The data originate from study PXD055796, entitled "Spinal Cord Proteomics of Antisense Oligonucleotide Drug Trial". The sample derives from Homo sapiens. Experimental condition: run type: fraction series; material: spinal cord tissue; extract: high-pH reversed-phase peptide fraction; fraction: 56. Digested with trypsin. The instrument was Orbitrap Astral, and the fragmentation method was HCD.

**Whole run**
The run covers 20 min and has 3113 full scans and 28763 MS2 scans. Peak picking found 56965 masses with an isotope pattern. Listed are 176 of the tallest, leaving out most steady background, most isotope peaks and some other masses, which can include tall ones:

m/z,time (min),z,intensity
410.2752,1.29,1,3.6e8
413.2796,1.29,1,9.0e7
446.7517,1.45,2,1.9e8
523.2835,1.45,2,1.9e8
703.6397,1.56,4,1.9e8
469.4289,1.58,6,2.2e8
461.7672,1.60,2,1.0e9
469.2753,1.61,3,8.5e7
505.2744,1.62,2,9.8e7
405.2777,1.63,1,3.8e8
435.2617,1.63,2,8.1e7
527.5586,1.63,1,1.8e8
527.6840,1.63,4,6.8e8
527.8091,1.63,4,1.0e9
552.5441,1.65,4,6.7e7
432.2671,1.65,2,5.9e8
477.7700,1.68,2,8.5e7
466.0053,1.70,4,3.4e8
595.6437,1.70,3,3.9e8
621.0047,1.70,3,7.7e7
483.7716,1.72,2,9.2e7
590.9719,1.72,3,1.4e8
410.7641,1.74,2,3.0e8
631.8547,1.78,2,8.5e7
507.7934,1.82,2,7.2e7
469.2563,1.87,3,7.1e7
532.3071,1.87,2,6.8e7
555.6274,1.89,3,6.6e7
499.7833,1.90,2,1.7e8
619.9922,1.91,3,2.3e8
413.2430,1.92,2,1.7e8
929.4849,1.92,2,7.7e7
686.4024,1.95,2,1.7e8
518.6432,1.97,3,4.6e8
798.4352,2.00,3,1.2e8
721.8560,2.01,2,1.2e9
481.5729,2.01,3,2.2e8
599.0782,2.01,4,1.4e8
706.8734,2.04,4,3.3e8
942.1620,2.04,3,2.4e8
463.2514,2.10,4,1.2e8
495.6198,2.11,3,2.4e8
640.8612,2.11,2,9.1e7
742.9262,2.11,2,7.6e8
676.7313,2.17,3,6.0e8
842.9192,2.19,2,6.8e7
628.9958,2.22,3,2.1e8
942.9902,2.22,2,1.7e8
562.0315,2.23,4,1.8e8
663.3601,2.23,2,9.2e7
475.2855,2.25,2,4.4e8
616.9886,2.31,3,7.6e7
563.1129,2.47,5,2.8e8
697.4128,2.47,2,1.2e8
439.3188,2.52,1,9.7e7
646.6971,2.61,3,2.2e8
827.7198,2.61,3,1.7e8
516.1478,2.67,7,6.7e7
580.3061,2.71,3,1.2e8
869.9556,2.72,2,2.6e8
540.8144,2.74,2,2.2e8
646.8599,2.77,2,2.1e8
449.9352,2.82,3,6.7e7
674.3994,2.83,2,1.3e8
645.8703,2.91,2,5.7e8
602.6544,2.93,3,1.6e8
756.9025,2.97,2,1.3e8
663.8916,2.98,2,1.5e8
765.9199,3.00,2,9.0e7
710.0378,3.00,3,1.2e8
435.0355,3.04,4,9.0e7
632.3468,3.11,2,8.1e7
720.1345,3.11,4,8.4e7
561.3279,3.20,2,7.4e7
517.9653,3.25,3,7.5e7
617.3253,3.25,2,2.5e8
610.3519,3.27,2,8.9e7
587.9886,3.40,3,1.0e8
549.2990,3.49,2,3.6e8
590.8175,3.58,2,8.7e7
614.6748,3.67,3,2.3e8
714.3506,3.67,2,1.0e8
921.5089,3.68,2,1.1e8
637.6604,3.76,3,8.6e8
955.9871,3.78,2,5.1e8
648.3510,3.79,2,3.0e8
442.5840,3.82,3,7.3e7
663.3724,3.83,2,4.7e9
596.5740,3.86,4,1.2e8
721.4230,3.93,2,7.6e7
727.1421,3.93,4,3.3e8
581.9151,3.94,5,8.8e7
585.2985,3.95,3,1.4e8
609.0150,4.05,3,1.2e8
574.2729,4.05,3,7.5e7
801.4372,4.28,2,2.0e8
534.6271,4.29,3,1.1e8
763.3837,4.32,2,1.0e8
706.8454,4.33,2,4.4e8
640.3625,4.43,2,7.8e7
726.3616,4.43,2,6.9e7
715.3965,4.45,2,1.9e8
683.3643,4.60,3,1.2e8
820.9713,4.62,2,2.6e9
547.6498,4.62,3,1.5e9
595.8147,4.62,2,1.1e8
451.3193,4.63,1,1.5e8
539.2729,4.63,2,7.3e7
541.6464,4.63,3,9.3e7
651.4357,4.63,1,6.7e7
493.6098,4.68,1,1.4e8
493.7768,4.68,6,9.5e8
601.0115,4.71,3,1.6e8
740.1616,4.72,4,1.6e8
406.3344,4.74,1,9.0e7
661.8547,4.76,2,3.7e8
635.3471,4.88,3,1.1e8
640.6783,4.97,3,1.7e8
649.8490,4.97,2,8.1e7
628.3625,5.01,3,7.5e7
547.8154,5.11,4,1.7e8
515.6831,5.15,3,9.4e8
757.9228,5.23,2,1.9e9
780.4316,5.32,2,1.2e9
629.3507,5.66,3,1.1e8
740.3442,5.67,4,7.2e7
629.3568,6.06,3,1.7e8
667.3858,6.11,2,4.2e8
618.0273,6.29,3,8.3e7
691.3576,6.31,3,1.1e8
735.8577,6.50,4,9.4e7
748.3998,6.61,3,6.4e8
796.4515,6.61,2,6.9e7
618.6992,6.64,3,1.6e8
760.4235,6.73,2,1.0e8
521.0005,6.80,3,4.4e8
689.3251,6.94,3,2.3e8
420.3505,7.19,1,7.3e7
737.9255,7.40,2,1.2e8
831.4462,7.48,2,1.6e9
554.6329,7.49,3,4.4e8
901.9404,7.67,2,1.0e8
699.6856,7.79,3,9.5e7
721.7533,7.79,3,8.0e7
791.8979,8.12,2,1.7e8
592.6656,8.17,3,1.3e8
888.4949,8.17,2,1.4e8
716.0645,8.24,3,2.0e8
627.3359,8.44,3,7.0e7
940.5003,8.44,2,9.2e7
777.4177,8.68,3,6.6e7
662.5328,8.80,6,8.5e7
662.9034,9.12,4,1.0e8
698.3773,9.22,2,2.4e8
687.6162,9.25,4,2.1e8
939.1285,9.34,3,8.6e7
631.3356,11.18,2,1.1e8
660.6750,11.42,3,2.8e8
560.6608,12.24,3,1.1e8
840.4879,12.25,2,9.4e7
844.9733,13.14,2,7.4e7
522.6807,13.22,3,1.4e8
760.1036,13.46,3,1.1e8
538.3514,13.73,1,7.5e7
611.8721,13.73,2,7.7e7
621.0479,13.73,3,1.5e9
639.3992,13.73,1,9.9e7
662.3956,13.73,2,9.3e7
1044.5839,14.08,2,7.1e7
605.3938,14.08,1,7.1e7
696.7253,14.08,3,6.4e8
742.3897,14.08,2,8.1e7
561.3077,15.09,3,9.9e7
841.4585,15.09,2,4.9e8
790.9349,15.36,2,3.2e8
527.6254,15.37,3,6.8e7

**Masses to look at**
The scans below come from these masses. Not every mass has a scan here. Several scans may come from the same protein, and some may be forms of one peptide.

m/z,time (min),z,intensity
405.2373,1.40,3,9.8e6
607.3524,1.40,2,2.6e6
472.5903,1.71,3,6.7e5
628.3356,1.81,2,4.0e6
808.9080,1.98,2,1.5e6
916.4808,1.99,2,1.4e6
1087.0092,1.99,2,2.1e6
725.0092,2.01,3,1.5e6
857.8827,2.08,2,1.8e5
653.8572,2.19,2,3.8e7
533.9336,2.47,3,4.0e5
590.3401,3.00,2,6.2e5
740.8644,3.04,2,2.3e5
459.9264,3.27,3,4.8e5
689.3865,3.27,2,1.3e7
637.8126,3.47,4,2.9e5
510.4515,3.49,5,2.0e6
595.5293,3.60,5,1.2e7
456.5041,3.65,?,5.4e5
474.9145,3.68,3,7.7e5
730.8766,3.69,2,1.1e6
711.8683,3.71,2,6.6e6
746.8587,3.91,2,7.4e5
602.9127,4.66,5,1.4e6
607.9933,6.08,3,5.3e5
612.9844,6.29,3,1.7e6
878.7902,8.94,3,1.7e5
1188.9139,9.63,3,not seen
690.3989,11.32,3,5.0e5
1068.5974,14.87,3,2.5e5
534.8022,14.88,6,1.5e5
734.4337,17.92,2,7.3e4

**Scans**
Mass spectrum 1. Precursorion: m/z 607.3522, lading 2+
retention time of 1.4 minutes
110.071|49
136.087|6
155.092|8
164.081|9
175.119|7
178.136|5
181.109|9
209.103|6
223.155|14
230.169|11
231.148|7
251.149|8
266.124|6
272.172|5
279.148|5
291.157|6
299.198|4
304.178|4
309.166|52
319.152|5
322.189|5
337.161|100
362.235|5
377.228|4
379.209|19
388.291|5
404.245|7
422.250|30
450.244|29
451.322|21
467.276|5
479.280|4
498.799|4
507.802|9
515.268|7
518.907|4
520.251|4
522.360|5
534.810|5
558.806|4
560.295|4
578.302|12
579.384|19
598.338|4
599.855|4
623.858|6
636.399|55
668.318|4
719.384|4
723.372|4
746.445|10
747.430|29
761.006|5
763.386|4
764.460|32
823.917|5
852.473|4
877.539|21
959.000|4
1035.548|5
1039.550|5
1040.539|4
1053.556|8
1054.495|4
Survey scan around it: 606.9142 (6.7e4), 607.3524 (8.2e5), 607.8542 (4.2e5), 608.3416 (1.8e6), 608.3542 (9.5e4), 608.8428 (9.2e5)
Assigned peaks: [(110.071, "imm(H)"), (181.109, "int. AH-CO"), (209.103, "int. AH"), (223.155, "int. HL-CO"), (251.149, "int. HL"), (266.124, "int. GAH"), (309.166, "b(7)-H2O²⁺"), (319.152, "b(4)-H2O"), (322.189, "int. AHL"), (337.161, "b(4)"), (379.209, "int. HLQ"), (422.250, "a(5)"), (450.244, "b(5)"), (451.322, "y(1)"), (507.802, "y(7)²⁺"), (522.360, "y(2)"), (534.810, "y(8)-NH3²⁺"), (560.295, "b(6)-H2O"), (578.302, "b(6)"), (579.384, "y(3)"), (598.338, "precursor-H2O²⁺"), (636.399, "y(4)"), (747.430, "y(5)-NH3"), (763.386, "b(9)"), (764.460, "y(5)"), (877.539, "y(6)")]
Candidate: AGAHLQGGAK(tmtpro)
Estimated probability: 99%
Protein: Glyceraldehyde-3-phosphate dehydrogenase (GAPDH, P04406)

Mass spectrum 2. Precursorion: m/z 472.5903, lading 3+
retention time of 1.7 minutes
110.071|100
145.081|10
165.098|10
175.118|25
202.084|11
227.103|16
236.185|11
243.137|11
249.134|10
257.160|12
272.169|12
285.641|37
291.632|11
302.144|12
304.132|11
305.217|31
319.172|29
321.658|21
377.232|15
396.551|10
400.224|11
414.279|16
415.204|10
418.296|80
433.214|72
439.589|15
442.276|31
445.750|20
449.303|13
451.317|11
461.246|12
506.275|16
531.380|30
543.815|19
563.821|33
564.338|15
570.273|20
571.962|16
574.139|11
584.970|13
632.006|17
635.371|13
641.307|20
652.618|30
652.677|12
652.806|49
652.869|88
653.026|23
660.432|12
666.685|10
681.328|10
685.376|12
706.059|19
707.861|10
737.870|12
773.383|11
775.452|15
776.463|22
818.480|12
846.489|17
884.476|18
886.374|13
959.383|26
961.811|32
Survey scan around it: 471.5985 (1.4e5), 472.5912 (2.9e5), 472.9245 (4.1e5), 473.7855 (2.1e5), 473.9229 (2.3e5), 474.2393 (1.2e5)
Assigned peaks: [(110.071, "imm(H)"), (175.118, "y(1)"), (285.641, "y(5)²⁺"), (302.144, "y(3)-NH3"), (319.172, "y(3)"), (415.204, "y(4)-H2O"), (418.296, "b(1)"), (433.214, "y(4)"), (531.380, "b(2)"), (570.273, "y(5)"), (641.307, "y(6)"), (660.432, "b(3)"), (775.452, "b(4)"), (846.489, "b(5)")]
Candidate: (tmtpro)-IIEDAHNSGR
Estimated probability: 99%
Protein: Ethanolamine-phosphate phospho-lyase (ETNPPL, Q8TBG4)

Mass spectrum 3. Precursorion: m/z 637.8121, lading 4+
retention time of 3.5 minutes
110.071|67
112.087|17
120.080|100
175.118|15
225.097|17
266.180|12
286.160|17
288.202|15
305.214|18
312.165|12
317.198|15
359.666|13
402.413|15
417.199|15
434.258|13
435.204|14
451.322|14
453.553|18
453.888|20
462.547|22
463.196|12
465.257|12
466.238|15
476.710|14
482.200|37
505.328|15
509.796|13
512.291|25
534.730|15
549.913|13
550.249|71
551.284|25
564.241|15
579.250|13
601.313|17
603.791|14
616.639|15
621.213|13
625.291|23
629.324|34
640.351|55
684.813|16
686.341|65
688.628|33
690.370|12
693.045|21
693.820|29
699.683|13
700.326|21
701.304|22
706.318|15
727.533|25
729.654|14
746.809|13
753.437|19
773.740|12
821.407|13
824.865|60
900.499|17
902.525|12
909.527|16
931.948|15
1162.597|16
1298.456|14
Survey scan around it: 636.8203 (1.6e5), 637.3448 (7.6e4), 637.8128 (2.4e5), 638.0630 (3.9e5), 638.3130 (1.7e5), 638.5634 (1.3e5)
Assigned peaks: [(110.071, "imm(H)"), (112.087, "imm(R-NH3)"), (120.080, "imm(F)"), (175.118, "y(1)"), (225.097, "int. SH"), (286.160, "b(2)²⁺"), (288.202, "y(2)"), (305.214, "tag ion"), (312.165, "y(5)-NH3²⁺"), (417.199, "b(7)³⁺"), (434.258, "b(1)"), (466.238, "int. IQSH"), (512.291, "y(4)"), (550.249, "b(10)³⁺"), (564.241, "int. YRDE"), (625.291, "b(7)²⁺"), (640.351, "y(5)"), (684.813, "b(8)-H2O²⁺"), (686.341, "b(3)"), (693.820, "b(8)²⁺"), (753.437, "y(6)"), (824.865, "b(10)²⁺"), (900.499, "y(7)"), (931.948, "y(14)²⁺"), (1162.597, "y(9)")]
Candidate: (tmtpro)-EHDYRDEHFDFIQSHIR
Estimated probability: 99%
Protein: Cytoplasmic dynein 1 light intermediate chain 1 (DYNC1LI1, Q9Y6G9)

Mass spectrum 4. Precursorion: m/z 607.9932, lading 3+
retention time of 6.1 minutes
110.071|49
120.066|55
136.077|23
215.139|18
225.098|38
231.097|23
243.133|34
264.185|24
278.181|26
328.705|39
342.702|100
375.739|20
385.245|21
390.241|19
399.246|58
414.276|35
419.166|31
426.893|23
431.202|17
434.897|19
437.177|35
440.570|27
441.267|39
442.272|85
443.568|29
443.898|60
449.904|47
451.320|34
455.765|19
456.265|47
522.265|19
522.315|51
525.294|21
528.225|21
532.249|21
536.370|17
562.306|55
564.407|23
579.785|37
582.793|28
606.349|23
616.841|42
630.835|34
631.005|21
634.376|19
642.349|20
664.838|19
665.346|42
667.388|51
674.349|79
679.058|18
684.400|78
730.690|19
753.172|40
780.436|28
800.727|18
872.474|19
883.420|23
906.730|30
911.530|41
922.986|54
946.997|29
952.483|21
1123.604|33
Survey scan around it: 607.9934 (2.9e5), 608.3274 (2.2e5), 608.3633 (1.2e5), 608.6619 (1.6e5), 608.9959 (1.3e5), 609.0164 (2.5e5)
Assigned peaks: [(110.071, "imm(H)"), (120.066, "y(1)"), (231.097, "y(2)-H2O"), (278.181, "b(2)²⁺"), (342.702, "b(3)²⁺"), (390.241, "b(4)-H2O²⁺"), (399.246, "b(4)²⁺"), (414.276, "a(1)"), (437.177, "int. PDHS"), (442.272, "b(1)"), (456.265, "b(5)²⁺"), (562.306, "y(5)"), (630.835, "b(8)²⁺"), (665.346, "b(9)-H2O²⁺"), (674.349, "b(9)²⁺"), (684.400, "b(3)"), (911.530, "b(5)"), (1123.604, "b(7)")]
Candidate: (tmtpro)-HLEINPDHSIIET
Estimated probability: 99%
Protein: Heat shock protein HSP 90-alpha (HSP90AA1, P07900)

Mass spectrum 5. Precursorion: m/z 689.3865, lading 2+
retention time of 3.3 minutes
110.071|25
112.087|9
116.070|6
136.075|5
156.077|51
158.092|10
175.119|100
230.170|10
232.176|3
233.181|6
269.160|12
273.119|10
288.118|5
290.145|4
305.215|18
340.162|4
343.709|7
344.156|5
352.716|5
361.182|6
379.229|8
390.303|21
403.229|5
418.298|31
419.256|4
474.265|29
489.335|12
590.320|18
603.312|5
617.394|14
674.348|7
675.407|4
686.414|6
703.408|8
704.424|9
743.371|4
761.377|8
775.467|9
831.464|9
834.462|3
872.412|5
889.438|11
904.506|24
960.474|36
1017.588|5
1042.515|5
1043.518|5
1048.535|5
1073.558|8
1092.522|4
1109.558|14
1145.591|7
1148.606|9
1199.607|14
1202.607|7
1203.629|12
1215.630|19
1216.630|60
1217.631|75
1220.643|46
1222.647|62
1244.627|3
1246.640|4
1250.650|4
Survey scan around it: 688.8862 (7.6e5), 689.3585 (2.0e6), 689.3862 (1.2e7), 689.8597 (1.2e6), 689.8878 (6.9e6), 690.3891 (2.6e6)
Assigned peaks: [(112.087, "imm(R-NH3)"), (158.092, "y(1)-NH3"), (175.119, "y(1)"), (273.119, "y(2)-NH3"), (288.118, "int. SAE"), (290.145, "y(2)"), (305.215, "tag ion"), (344.156, "y(3)-NH3"), (361.182, "y(3)"), (390.303, "a(1)"), (418.298, "b(1)"), (474.265, "y(4)"), (489.335, "b(2)"), (603.312, "y(5)"), (617.394, "b(3)"), (674.348, "y(6)"), (686.414, "b(4)-H2O"), (704.424, "b(4)"), (743.371, "y(7)-H2O"), (761.377, "y(7)"), (775.467, "b(5)"), (872.412, "y(8)-NH3"), (889.438, "y(8)"), (904.506, "b(6)"), (960.474, "y(9)"), (1017.588, "b(7)")]
Candidate: (tmtpro)-IAQSAELADR
Estimated probability: 99%
Protein: Microtubule-actin cross-linking factor 1, isoforms 1/2/3/4/5 (MACF1, Q9UPN3)

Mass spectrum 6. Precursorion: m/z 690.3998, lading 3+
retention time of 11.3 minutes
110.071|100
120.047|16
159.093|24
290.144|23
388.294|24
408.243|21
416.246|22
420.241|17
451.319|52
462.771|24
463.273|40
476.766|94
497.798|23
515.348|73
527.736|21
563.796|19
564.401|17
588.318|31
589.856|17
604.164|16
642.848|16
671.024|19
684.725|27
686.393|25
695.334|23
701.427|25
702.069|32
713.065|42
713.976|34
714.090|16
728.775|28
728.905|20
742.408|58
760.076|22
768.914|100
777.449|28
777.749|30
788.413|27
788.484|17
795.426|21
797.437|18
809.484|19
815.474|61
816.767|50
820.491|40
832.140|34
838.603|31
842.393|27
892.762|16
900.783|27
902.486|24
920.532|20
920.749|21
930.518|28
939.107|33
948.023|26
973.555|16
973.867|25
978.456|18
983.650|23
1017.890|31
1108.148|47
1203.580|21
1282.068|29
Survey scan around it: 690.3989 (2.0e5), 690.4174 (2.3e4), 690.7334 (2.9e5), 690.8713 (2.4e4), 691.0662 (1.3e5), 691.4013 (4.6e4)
Assigned peaks: [(110.071, "imm(H)"), (159.093, "imm(W)"), (451.319, "y(1)"), (476.766, "b(5)²⁺"), (515.348, "b(2)"), (589.856, "b(7)²⁺"), (684.725, "precursor-NH3³⁺"), (701.427, "b(3)"), (777.449, "y(3)"), (815.474, "b(4)")]
Candidate: (tmtpro)-PLWNHLLNYYK(tmtpro)
Estimated probability: 99%
Protein: Regulator of nonsense transcripts 1 (UPF1, Q92900)

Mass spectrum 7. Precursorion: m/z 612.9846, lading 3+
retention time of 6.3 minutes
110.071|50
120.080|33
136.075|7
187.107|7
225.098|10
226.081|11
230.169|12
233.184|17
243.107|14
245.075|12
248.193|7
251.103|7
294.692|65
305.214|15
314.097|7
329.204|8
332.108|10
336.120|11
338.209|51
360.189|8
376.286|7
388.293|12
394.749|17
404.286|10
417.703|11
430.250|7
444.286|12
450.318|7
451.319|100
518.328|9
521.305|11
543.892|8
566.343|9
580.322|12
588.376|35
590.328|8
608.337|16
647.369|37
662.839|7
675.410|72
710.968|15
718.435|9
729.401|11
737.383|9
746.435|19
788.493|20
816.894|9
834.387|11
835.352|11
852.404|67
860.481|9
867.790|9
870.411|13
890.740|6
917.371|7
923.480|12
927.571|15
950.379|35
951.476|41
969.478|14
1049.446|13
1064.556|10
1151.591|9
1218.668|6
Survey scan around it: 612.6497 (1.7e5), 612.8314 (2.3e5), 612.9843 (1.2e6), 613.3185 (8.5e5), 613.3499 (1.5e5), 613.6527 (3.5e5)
Assigned peaks: [(110.071, "imm(H)"), (120.080, "imm(F)"), (225.098, "int. SH"), (245.075, "int. ED"), (294.692, "y(2)²⁺"), (305.214, "tag ion"), (314.097, "int. SED-H2O"), (329.204, "y(3)-H2O²⁺"), (332.108, "int. SED"), (338.209, "y(3)²⁺"), (394.749, "y(4)²⁺"), (444.286, "y(5)²⁺"), (451.319, "y(1)"), (521.305, "b(2)-H3PO4"), (580.322, "precursor-H3PO4³⁺"), (588.376, "y(2)"), (608.337, "b(3)-H3PO4"), (675.410, "y(3)"), (737.383, "b(4)-H3PO4"), (788.493, "y(4)"), (835.352, "b(4)"), (852.404, "b(5)-H3PO4"), (950.379, "b(5)"), (951.476, "b(6)-H3PO4"), (1049.446, "b(6)"), (1064.556, "b(7)-H3PO4"), (1151.591, "b(8)-H3PO4"), (1218.668, "y(8)")]
Candidate: (tmtpro)-S(ph)FSEDVISHK(tmtpro)
Estimated probability: 80%
Close rivals: (tmtpro)-SFS(ph)EDVISHK(tmtpro) (15%)
Protein: Microtubule-actin cross-linking factor 1, isoforms 1/2/3/4/5 (MACF1, Q9UPN3) (or a close relative)

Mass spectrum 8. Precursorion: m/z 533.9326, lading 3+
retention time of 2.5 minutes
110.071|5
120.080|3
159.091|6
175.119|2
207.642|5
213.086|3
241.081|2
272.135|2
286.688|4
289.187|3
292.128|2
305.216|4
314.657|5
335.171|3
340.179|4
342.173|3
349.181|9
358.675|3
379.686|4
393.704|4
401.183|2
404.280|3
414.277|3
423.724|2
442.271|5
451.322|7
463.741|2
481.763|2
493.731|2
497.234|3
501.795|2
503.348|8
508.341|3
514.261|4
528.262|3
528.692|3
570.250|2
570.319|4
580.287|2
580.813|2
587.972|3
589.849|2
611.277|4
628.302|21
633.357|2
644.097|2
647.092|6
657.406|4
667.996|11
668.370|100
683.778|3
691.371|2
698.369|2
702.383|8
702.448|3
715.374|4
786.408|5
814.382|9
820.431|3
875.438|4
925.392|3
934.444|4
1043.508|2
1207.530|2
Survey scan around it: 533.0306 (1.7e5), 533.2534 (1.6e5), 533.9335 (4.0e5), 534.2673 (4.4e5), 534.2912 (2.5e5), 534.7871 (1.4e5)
Assigned peaks: [(110.071, "imm(H)"), (159.091, "imm(W)"), (175.119, "y(1)"), (272.135, "y(2)"), (305.216, "tag ion"), (314.657, "y(5)²⁺"), (349.181, "b(4)-H2O²⁺"), (393.704, "b(5)²⁺"), (401.183, "y(3)"), (414.277, "a(1)"), (442.271, "b(1)"), (497.234, "y(4)-NH3"), (514.261, "y(4)"), (528.262, "precursor-NH3³⁺"), (611.277, "y(5)-NH3"), (628.302, "y(5)"), (715.374, "b(4)"), (786.408, "b(5)"), (814.382, "y(6)")]
Candidate: (tmtpro)-HGESAWNLEN(-nh3)R
Estimated probability: 70%
Protein: Phosphoglycerate mutase 1 (PGAM1, P18669), if the peptide is right

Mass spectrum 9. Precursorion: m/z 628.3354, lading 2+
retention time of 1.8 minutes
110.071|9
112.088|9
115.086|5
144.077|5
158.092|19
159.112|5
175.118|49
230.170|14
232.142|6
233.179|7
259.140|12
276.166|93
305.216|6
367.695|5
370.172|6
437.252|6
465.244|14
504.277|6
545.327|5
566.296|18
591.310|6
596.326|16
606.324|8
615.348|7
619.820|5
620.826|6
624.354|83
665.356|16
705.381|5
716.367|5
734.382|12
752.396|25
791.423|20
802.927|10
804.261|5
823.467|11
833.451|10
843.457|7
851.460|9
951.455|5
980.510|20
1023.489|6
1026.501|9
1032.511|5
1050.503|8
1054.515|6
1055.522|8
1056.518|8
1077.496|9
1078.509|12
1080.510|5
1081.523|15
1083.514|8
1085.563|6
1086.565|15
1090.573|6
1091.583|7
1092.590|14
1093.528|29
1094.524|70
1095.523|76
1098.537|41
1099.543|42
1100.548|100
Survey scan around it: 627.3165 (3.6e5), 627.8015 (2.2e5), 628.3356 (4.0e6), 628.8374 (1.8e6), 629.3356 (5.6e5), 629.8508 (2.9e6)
Assigned peaks: [(112.088, "imm(R-NH3)"), (158.092, "y(1)-NH3"), (175.118, "y(1)"), (259.140, "y(2)-NH3"), (276.166, "y(2)"), (305.216, "tag ion"), (437.252, "a(1)"), (465.244, "b(1)"), (504.277, "y(4)"), (566.296, "b(2)"), (591.310, "y(5)"), (619.820, "precursor-NH3²⁺"), (665.356, "b(3)"), (734.382, "b(4)-H2O"), (752.396, "b(4)"), (791.423, "y(7)"), (823.467, "a(5)"), (833.451, "b(5)-H2O"), (851.460, "b(5)"), (980.510, "b(6)")]
Candidate: (tmtpro)-C(cam)TVSVETR
Estimated probability: 99%
Protein: Unconventional myosin-Id (MYO1D, O94832)

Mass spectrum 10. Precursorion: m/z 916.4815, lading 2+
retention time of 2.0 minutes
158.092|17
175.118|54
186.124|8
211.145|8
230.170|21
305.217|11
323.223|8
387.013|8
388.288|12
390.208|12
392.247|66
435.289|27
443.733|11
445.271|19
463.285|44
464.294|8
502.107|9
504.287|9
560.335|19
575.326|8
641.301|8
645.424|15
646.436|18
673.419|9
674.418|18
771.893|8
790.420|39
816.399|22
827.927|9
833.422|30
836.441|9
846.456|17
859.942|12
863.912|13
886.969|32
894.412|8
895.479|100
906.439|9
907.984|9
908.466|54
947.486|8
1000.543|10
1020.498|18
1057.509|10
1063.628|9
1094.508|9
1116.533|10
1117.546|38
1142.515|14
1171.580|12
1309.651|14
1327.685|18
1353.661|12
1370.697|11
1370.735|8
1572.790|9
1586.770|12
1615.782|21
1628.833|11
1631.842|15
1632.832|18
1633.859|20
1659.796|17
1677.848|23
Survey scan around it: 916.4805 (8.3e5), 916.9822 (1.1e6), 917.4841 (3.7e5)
Assigned peaks: [(158.092, "y(1)-NH3"), (175.118, "y(1)"), (390.208, "y(4)"), (392.247, "b(1)"), (435.289, "a(2)"), (445.271, "b(2)-H2O"), (463.285, "b(2)"), (560.335, "b(3)"), (645.424, "a(4)"), (673.419, "b(4)"), (816.399, "y(8)-NH3"), (833.422, "y(8)"), (1142.515, "y(11)-NH3")]
Candidate: (tmtpro)-SAPLPNDSQAR(cit)SGAR
Estimated probability: 80%
Close rivals: (tmtpro)-SAPLPNDSQ(deam)ARSGAR (15%)
Protein: Phosphatidylinositol 5-phosphate 4-kinase type-2 alpha (PIP4K2A, P48426)

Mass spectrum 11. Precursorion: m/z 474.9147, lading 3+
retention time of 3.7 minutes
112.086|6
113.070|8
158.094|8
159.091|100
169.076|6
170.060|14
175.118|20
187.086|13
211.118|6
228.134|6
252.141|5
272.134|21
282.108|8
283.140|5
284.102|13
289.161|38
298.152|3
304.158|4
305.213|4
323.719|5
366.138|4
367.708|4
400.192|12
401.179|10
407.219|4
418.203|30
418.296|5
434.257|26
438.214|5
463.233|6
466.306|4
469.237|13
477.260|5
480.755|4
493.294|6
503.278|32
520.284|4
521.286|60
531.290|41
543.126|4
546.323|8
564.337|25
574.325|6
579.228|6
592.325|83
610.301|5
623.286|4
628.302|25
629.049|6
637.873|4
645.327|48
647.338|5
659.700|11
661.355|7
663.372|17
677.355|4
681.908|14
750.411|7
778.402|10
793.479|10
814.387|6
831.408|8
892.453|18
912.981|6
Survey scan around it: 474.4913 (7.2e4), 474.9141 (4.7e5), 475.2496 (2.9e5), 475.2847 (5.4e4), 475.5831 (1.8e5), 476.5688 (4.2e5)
Assigned peaks: [(112.086, "imm(R-NH3)"), (158.094, "y(1)-NH3"), (159.091, "imm(W)"), (175.118, "y(1)"), (228.134, "int. NL"), (272.134, "y(2)-NH3"), (289.161, "y(2)"), (305.213, "tag ion"), (400.192, "y(3)-H2O"), (401.179, "y(3)-NH3"), (418.203, "y(3)"), (434.257, "b(1)"), (469.237, "precursor-NH3³⁺"), (493.294, "a(2)"), (503.278, "b(2)-H2O"), (521.286, "b(2)"), (531.290, "y(4)"), (592.325, "b(3)"), (628.302, "y(5)-NH3"), (645.327, "y(5)"), (750.411, "a(4)"), (778.402, "b(4)"), (814.387, "y(6)-NH3"), (831.408, "y(6)"), (892.453, "b(5)")]
Candidate: (tmtpro)-ESAWNLENR
Estimated probability: 99%
Protein: Phosphoglycerate mutase 1 (PGAM1, P18669)

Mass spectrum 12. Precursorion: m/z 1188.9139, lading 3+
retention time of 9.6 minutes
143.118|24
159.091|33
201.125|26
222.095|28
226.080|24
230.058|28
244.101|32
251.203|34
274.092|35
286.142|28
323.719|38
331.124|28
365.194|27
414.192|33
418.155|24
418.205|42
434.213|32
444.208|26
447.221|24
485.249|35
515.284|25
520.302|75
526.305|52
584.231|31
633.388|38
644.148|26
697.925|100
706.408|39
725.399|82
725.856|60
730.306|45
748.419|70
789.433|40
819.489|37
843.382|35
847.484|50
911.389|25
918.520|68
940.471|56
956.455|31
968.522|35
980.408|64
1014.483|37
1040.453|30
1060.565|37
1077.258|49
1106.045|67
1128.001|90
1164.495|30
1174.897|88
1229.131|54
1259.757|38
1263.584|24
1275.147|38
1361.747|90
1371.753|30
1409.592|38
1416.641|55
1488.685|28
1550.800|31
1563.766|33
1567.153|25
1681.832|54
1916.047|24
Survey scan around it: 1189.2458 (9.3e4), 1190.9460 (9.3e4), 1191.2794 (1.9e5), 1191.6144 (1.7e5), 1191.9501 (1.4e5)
Assigned peaks: [(520.302, "b(2)"), (633.388, "b(3)"), (748.419, "b(4)"), (819.489, "a(5)"), (847.484, "b(5)"), (918.520, "b(6)"), (1550.800, "b(12)")]
Candidate: (tmtpro)-SQIDVALSQ(deam)DSTYQGERAYQHGGVTGLSQY via the M+1 peak
Estimated probability: 25%
Close rivals: (tmtpro)-SQIDVALSQDSTYQGERAYQ(deam)HGGVTGLSQY via the M+1 peak (10%); (tmtpro)-SQIDVALSQDSTYQGERAYQHGGVTGLSQ(deam)Y via the M+1 peak (10%); (tmtpro)-SQIDVALSQDSTYQ(deam)GERAYQHGGVTGLSQY via the M+1 peak (10%)
Protein: Regulator of nonsense transcripts 1 (UPF1, Q92900), if the peptide is right

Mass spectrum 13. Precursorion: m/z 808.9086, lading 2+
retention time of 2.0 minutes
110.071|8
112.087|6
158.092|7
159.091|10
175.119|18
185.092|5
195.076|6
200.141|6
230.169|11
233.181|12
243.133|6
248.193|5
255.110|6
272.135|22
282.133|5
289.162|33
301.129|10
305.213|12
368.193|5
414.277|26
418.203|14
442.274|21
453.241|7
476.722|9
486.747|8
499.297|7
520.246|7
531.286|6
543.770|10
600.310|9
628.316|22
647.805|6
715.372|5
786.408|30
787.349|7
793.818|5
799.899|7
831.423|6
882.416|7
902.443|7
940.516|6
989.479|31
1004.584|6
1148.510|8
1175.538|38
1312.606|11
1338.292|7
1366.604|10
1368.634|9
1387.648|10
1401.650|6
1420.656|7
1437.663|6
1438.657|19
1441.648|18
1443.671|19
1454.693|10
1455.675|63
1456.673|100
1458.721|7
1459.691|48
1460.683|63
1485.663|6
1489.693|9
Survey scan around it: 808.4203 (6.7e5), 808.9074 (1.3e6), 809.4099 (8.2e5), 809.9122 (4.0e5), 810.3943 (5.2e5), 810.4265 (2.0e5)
Against scan 11, this peptide measures about 194.08 Da heavier. Shared peaks include scan 11's y(1), y(2), y(3), y(4) and y(6). Shifted by that mass: that scan's b(2) to 715.372 (b(4) here), b(3) to 786.408 (b(5) here).
Assigned peaks: [(110.071, "imm(H)"), (112.087, "imm(R-NH3)"), (158.092, "y(1)-NH3"), (159.091, "imm(W)"), (175.119, "y(1)"), (272.135, "y(2)-NH3"), (289.162, "y(2)"), (305.213, "tag ion"), (414.277, "a(1)"), (418.203, "y(3)"), (442.274, "b(1)"), (486.747, "b(6)²⁺"), (499.297, "b(2)"), (531.286, "y(4)"), (543.770, "b(7)²⁺"), (600.310, "b(8)²⁺"), (628.316, "y(5)-NH3"), (715.372, "b(4)"), (786.408, "b(5)"), (799.899, "precursor-H2O²⁺"), (831.423, "y(6)"), (902.443, "y(7)"), (989.479, "y(8)"), (1175.538, "y(10)")]
Candidate: (tmtpro)-HGESAWNLENR
Estimated probability: 99%
Protein: Phosphoglycerate mutase 1 (PGAM1, P18669)

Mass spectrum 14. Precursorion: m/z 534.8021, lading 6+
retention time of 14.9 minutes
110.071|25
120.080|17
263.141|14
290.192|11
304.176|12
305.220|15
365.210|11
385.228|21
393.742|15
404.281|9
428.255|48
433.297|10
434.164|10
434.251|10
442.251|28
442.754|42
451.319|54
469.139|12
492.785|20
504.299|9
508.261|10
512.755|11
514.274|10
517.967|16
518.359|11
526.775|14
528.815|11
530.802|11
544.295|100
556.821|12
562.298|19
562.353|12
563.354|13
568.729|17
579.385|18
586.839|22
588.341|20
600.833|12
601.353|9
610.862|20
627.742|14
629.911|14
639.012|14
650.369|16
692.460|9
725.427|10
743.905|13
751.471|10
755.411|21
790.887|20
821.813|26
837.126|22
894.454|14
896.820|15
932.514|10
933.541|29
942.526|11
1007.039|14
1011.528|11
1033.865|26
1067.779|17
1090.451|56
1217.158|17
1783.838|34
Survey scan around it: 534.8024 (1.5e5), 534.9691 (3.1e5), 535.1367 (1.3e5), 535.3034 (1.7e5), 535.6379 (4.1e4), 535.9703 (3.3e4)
Assigned peaks: [(110.071, "imm(H)"), (120.080, "imm(F)"), (290.192, "y(2)²⁺"), (385.228, "b(4)²⁺"), (404.281, "b(1)"), (434.164, "int. DNFG"), (442.251, "b(5)²⁺"), (451.319, "y(1)"), (544.295, "b(7)²⁺"), (562.353, "y(2)-NH3"), (579.385, "y(2)"), (600.833, "b(8)²⁺"), (650.369, "b(9)²⁺"), (751.471, "y(4)"), (1007.039, "b(16)-H2O²⁺")]
Candidate: (tmtpro)-VIHDNFGIVEGLMTTVHAITATQK(tmtpro)
Estimated probability: 90%
Protein: Glyceraldehyde-3-phosphate dehydrogenase (GAPDH, P04406)

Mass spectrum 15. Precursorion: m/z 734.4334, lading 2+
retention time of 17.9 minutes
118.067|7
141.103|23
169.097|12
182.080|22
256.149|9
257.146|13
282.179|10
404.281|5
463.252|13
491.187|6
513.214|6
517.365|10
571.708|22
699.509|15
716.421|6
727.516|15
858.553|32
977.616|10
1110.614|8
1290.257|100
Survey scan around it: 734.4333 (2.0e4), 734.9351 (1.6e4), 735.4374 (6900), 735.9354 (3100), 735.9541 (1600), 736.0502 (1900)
Assigned peaks: [(182.080, "y(1)"), (282.179, "int. PAL"), (404.281, "b(1)"), (463.252, "y(4)"), (517.365, "b(2)")]
Candidate: (tmtpro)-VLPIMFPALY
Estimated probability: 99%
Protein: Serine/threonine-protein phosphatase 2A 56 kDa regulatory subunit delta isoform (PPP2R5D, Q14738)

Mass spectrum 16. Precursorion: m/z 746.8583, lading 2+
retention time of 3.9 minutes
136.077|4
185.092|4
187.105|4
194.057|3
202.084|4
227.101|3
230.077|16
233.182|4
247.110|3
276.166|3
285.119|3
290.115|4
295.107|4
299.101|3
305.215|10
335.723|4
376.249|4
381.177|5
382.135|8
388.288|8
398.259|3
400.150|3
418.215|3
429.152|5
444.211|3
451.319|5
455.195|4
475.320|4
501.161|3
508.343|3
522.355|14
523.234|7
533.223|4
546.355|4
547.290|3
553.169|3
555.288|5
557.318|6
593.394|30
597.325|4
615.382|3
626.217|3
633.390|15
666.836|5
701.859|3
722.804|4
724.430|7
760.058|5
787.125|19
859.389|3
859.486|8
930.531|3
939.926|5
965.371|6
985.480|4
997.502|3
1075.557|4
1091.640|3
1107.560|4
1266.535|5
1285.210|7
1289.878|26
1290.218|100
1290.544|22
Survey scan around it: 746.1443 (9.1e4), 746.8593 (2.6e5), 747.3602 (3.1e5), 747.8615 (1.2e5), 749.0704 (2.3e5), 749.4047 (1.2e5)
Assigned peaks: [(136.077, "imm(Y)"), (202.084, "a(2)"), (230.077, "b(2)"), (299.101, "b(3)-H2O"), (305.215, "tag ion"), (400.150, "b(4)-H2O"), (451.319, "y(1)"), (522.355, "y(2)"), (593.394, "y(3)"), (724.430, "y(4)"), (1075.557, "y(7)")]
Candidate: DNSTMGYMAAK(tmtpro)
Estimated probability: 99%
Protein: Heat shock protein HSP 90-alpha (HSP90AA1, P07900)

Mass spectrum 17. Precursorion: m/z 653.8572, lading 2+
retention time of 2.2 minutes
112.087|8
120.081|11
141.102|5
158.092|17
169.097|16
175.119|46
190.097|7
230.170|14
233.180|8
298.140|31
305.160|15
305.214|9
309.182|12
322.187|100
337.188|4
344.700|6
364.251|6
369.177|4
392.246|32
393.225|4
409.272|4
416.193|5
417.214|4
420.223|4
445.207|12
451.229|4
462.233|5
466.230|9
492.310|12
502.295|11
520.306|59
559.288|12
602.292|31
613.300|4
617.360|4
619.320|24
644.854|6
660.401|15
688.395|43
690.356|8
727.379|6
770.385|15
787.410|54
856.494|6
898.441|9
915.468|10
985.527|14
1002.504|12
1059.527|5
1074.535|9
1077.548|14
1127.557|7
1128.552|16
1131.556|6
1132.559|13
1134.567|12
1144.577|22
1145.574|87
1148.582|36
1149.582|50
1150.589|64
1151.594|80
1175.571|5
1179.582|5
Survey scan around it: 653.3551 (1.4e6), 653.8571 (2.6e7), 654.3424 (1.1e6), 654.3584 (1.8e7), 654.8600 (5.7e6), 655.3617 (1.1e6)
Assigned peaks: [(112.087, "imm(R-NH3)"), (120.081, "imm(F)"), (141.102, "int. PA-CO"), (158.092, "y(1)-NH3"), (169.097, "int. PA"), (175.119, "y(1)"), (298.140, "int. PAE"), (305.160, "y(2)-NH3"), (305.214, "tag ion"), (322.187, "y(2)"), (337.188, "int. PAPA"), (364.251, "a(1)"), (369.177, "int. APAE"), (392.246, "b(1)"), (445.207, "int. PAEF"), (451.229, "y(3)"), (466.230, "int. PAPAE"), (492.310, "a(2)"), (502.295, "b(2)-H2O"), (520.306, "b(2)"), (602.292, "y(5)-NH3"), (613.300, "int. PAPAEF"), (617.360, "b(3)"), (619.320, "y(5)"), (644.854, "precursor-H2O²⁺"), (660.401, "a(4)"), (688.395, "b(4)"), (690.356, "y(6)"), (770.385, "y(7)-NH3"), (787.410, "y(7)"), (898.441, "y(8)-NH3"), (915.468, "y(8)"), (985.527, "b(7)")]
Candidate: (tmtpro)-SQPAPAEFR
Estimated probability: 99%
Protein: 3-mercaptopyruvate sulfurtransferase (MPST, P25325)

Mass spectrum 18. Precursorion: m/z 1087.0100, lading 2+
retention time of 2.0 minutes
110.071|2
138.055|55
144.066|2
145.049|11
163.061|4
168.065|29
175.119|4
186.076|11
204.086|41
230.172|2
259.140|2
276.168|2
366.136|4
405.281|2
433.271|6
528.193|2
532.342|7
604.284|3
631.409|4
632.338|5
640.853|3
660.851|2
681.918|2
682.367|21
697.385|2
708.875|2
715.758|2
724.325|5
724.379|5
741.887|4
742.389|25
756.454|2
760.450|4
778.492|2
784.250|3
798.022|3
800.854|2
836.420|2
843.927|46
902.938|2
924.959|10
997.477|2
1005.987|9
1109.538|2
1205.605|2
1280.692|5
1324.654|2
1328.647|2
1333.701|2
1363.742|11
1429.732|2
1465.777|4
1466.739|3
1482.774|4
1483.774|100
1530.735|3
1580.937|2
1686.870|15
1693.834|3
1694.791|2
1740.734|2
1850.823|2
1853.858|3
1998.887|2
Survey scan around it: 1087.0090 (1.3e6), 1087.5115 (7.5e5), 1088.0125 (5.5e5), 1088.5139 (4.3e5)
Assigned peaks: [(138.055, "oxonium HexNAc fragment"), (144.066, "oxonium HexNAc fragment"), (168.065, "oxonium HexNAc-2H2O"), (175.119, "y(1)"), (186.076, "oxonium HexNAc-H2O"), (204.086, "oxonium HexNAc"), (259.140, "y(2)-NH3"), (276.168, "y(2)"), (366.136, "oxonium HexHexNAc"), (405.281, "a(1)"), (433.271, "b(1)"), (528.193, "oxonium Hex2HexNAc"), (532.342, "b(2)"), (631.409, "b(3)"), (640.853, "Y0²⁺"), (742.389, "Y1²⁺"), (760.450, "b(4)"), (843.927, "Y2²⁺"), (924.959, "Y3²⁺"), (1005.987, "Y4²⁺"), (1280.692, "Y0"), (1483.774, "Y1"), (1686.870, "Y2")]
Candidate: (tmtpro)-QVVEN(HexNAc2Hex3)MTR
Estimated probability: 90%
Protein: Lysosomal alpha-glucosidase (GAA, P10253)

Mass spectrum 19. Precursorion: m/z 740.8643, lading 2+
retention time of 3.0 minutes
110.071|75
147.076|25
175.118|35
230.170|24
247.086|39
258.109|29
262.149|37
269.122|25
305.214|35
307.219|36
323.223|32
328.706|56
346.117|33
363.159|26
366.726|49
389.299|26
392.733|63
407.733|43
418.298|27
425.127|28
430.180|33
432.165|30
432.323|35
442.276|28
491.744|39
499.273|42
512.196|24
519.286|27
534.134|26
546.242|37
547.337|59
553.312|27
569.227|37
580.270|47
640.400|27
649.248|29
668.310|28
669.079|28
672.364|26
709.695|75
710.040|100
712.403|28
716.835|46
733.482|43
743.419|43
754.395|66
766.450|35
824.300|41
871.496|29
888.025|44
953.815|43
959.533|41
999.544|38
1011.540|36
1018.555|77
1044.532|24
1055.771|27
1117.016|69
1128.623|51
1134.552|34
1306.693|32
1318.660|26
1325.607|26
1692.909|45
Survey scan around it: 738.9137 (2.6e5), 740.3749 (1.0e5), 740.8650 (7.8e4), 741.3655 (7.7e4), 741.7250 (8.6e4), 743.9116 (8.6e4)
Assigned peaks: none made
Candidate: none found

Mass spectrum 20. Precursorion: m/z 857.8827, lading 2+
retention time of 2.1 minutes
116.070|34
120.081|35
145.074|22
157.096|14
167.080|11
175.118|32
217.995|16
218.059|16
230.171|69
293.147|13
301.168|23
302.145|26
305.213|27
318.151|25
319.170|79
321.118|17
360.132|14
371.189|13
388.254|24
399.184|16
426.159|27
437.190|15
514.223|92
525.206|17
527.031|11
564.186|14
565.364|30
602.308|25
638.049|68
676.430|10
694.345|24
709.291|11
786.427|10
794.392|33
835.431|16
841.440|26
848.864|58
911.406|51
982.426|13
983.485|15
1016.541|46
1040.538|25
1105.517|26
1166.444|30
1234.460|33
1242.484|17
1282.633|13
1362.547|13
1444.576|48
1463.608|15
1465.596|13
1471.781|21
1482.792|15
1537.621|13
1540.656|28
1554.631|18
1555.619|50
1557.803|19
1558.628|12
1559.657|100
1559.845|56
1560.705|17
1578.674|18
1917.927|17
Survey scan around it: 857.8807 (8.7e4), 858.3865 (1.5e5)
Assigned peaks: [(175.118, "y(1)"), (302.145, "y(3)-NH3"), (305.213, "tag ion"), (319.170, "y(3)"), (514.223, "y(5)-NH3"), (694.345, "b(3)"), (848.864, "precursor-H2O²⁺"), (911.406, "b(5)"), (1540.656, "b(11)")]
Candidate: (tmtpro)-C(cam)QTGC(cam)WSPDGSR
Estimated probability: 90%
Protein: Aladin (AAAS, Q9NRG9)

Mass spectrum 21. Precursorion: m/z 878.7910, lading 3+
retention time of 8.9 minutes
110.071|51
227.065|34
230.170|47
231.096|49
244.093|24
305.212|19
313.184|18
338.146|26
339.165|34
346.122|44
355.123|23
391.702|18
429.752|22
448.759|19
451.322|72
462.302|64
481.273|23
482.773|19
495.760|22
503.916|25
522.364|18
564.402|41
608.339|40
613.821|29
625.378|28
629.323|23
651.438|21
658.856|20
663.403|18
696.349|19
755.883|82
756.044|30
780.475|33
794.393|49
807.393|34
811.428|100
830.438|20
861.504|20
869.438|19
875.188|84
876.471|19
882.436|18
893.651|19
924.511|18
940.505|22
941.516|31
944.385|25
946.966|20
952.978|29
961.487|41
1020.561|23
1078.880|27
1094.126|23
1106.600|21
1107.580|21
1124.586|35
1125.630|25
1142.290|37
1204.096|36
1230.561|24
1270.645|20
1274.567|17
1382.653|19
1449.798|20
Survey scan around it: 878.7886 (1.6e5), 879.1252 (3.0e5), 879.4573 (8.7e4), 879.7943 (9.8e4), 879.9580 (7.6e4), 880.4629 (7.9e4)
Assigned peaks: [(305.212, "tag ion"), (313.184, "b(2)²⁺"), (346.122, "int. TED"), (451.322, "y(1)"), (462.302, "b(1)"), (564.402, "y(2)"), (608.339, "b(2)-NH3"), (651.438, "y(3)"), (755.883, "b(10)²⁺"), (780.475, "y(4)"), (794.393, "b(4)-NH3"), (811.428, "b(4)"), (924.511, "b(5)"), (940.505, "y(5)"), (961.487, "y(14)-NH3²⁺"), (1106.600, "y(7)-H2O"), (1107.580, "y(7)-NH3"), (1124.586, "y(7)")]
Candidate: (tmtpro)-R(cit)YADLTEDQLPSC(cam)ESLK(tmtpro)
Estimated probability: 90%
Protein: Phosphoglycerate mutase 1 (PGAM1, P18669)

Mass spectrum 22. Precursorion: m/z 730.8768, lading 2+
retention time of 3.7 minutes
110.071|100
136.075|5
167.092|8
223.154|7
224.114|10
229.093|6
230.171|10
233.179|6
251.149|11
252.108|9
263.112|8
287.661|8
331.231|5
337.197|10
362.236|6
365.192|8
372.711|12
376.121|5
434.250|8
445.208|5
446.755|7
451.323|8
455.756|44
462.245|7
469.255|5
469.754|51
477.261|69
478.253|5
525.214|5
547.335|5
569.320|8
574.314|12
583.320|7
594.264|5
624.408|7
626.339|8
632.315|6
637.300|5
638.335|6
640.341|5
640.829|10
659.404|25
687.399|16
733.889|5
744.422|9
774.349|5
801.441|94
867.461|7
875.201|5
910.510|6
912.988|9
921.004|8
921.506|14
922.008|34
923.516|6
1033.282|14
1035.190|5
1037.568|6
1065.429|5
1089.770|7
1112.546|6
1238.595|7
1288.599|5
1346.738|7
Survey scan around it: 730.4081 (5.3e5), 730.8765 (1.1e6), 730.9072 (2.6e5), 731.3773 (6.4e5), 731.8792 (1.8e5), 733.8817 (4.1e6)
Assigned peaks: [(110.071, "imm(H)"), (136.075, "imm(Y)"), (223.154, "int. HI-CO"), (229.093, "int. NN"), (251.149, "int. HI"), (252.108, "int. GGH"), (362.236, "b(1)"), (365.192, "int. HIN"), (462.245, "int. PIGGH"), (469.754, "b(7)²⁺"), (477.261, "b(2)"), (574.314, "b(3)"), (583.320, "b(9)²⁺"), (640.341, "b(10)²⁺"), (659.404, "a(4)"), (687.399, "b(4)"), (744.422, "b(5)"), (774.349, "y(7)"), (801.441, "b(6)")]
Candidate: (tmtpro)-GDPIGGHINNY
Estimated probability: 99%
Protein: Unconventional myosin-Id (MYO1D, O94832)

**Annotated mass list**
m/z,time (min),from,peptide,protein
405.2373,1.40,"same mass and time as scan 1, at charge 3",AGAHLQGGAK(tmtpro),GAPDH
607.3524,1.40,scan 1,AGAHLQGGAK(tmtpro),GAPDH
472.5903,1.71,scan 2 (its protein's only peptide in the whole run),(tmtpro)-IIEDAHNSGR,ETNPPL (rests on one peptide)
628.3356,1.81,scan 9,(tmtpro)-C(cam)TVSVETR,MYO1D
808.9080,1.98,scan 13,(tmtpro)-HGESAWNLENR,PGAM1
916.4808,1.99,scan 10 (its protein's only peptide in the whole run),(tmtpro)-SAPLPNDSQAR(cit)SGAR (site uncertain),PIP4K2A (rests on one peptide)
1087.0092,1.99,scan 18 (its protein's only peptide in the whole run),(tmtpro)-QVVEN(HexNAc2Hex3)MTR,GAA (rests on one peptide)
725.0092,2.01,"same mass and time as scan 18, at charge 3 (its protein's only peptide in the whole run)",(tmtpro)-QVVEN(HexNAc2Hex3)MTR,GAA (rests on one peptide)
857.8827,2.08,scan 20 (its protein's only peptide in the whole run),(tmtpro)-C(cam)QTGC(cam)WSPDGSR,AAAS (rests on one peptide)
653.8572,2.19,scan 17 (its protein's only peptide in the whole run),(tmtpro)-SQPAPAEFR,MPST (rests on one peptide)
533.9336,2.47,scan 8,(tmtpro)-HGESAWNLEN(-nh3)R (uncertain),"PGAM1, if the peptide is right"
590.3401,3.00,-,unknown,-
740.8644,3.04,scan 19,unknown,-
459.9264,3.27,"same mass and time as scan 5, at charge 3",(tmtpro)-IAQSAELADR,MACF1
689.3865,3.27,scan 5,(tmtpro)-IAQSAELADR,MACF1
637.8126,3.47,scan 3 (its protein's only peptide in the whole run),(tmtpro)-EHDYRDEHFDFIQSHIR,DYNC1LI1 (rests on one peptide)
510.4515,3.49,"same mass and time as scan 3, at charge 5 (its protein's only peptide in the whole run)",(tmtpro)-EHDYRDEHFDFIQSHIR,DYNC1LI1 (rests on one peptide)
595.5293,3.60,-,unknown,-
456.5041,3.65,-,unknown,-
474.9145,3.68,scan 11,(tmtpro)-ESAWNLENR,PGAM1
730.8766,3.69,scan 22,(tmtpro)-GDPIGGHINNY,MYO1D
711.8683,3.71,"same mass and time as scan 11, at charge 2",(tmtpro)-ESAWNLENR,PGAM1
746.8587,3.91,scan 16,DNSTMGYMAAK(tmtpro),HSP90AA1
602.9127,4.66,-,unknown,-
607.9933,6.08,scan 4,(tmtpro)-HLEINPDHSIIET,HSP90AA1
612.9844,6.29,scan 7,(tmtpro)-S(ph)FSEDVISHK(tmtpro) (site uncertain),MACF1 (or a close relative)
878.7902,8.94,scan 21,(tmtpro)-R(cit)YADLTEDQLPSC(cam)ESLK(tmtpro),PGAM1
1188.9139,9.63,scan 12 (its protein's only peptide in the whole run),(tmtpro)-SQIDVALSQ(deam)DSTYQGERAYQHGGVTGLSQY via the M+1 peak (only a guess),"UPF1, if the peptide is right (rests on one peptide)"
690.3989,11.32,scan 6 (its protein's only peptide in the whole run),(tmtpro)-PLWNHLLNYYK(tmtpro),UPF1 (rests on one peptide)
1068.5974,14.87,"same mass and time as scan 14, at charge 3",(tmtpro)-VIHDNFGIVEGLMTTVHAITATQK(tmtpro),GAPDH
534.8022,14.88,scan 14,(tmtpro)-VIHDNFGIVEGLMTTVHAITATQK(tmtpro),GAPDH
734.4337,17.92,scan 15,(tmtpro)-VLPIMFPALY,PPP2R5D

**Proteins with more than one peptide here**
- Scans 1 and 14: 2 peptides of Glyceraldehyde-3-phosphate dehydrogenase (GAPDH, P04406). These scans cover residues 108-117 and 163-186 of its 335 residues.
- Scans 4 and 16: 2 peptides of Heat shock protein HSP 90-alpha (HSP90AA1, P07900). These scans cover residues 621-631 and 633-645 of its 732 residues.
- Scans 5 and 7: 2 peptides of Microtubule-actin cross-linking factor 1, isoforms 1/2/3/4/5 (MACF1, Q9UPN3). These scans cover residues 3927-3936 and 5411-5420 of its 7388 residues. 1 of the peptides could also come from a close relative.
- Scans 9 and 22: 2 peptides of Unconventional myosin-Id (MYO1D, O94832). These scans cover residues 174-184 and 977-984 of its 1006 residues.
- Scans 11, 13 and 21: 3 peptides of Phosphoglycerate mutase 1 (PGAM1, P18669). These scans cover residues 11-21 and 141-157 of its 254 residues. Scan 8 may belong here too.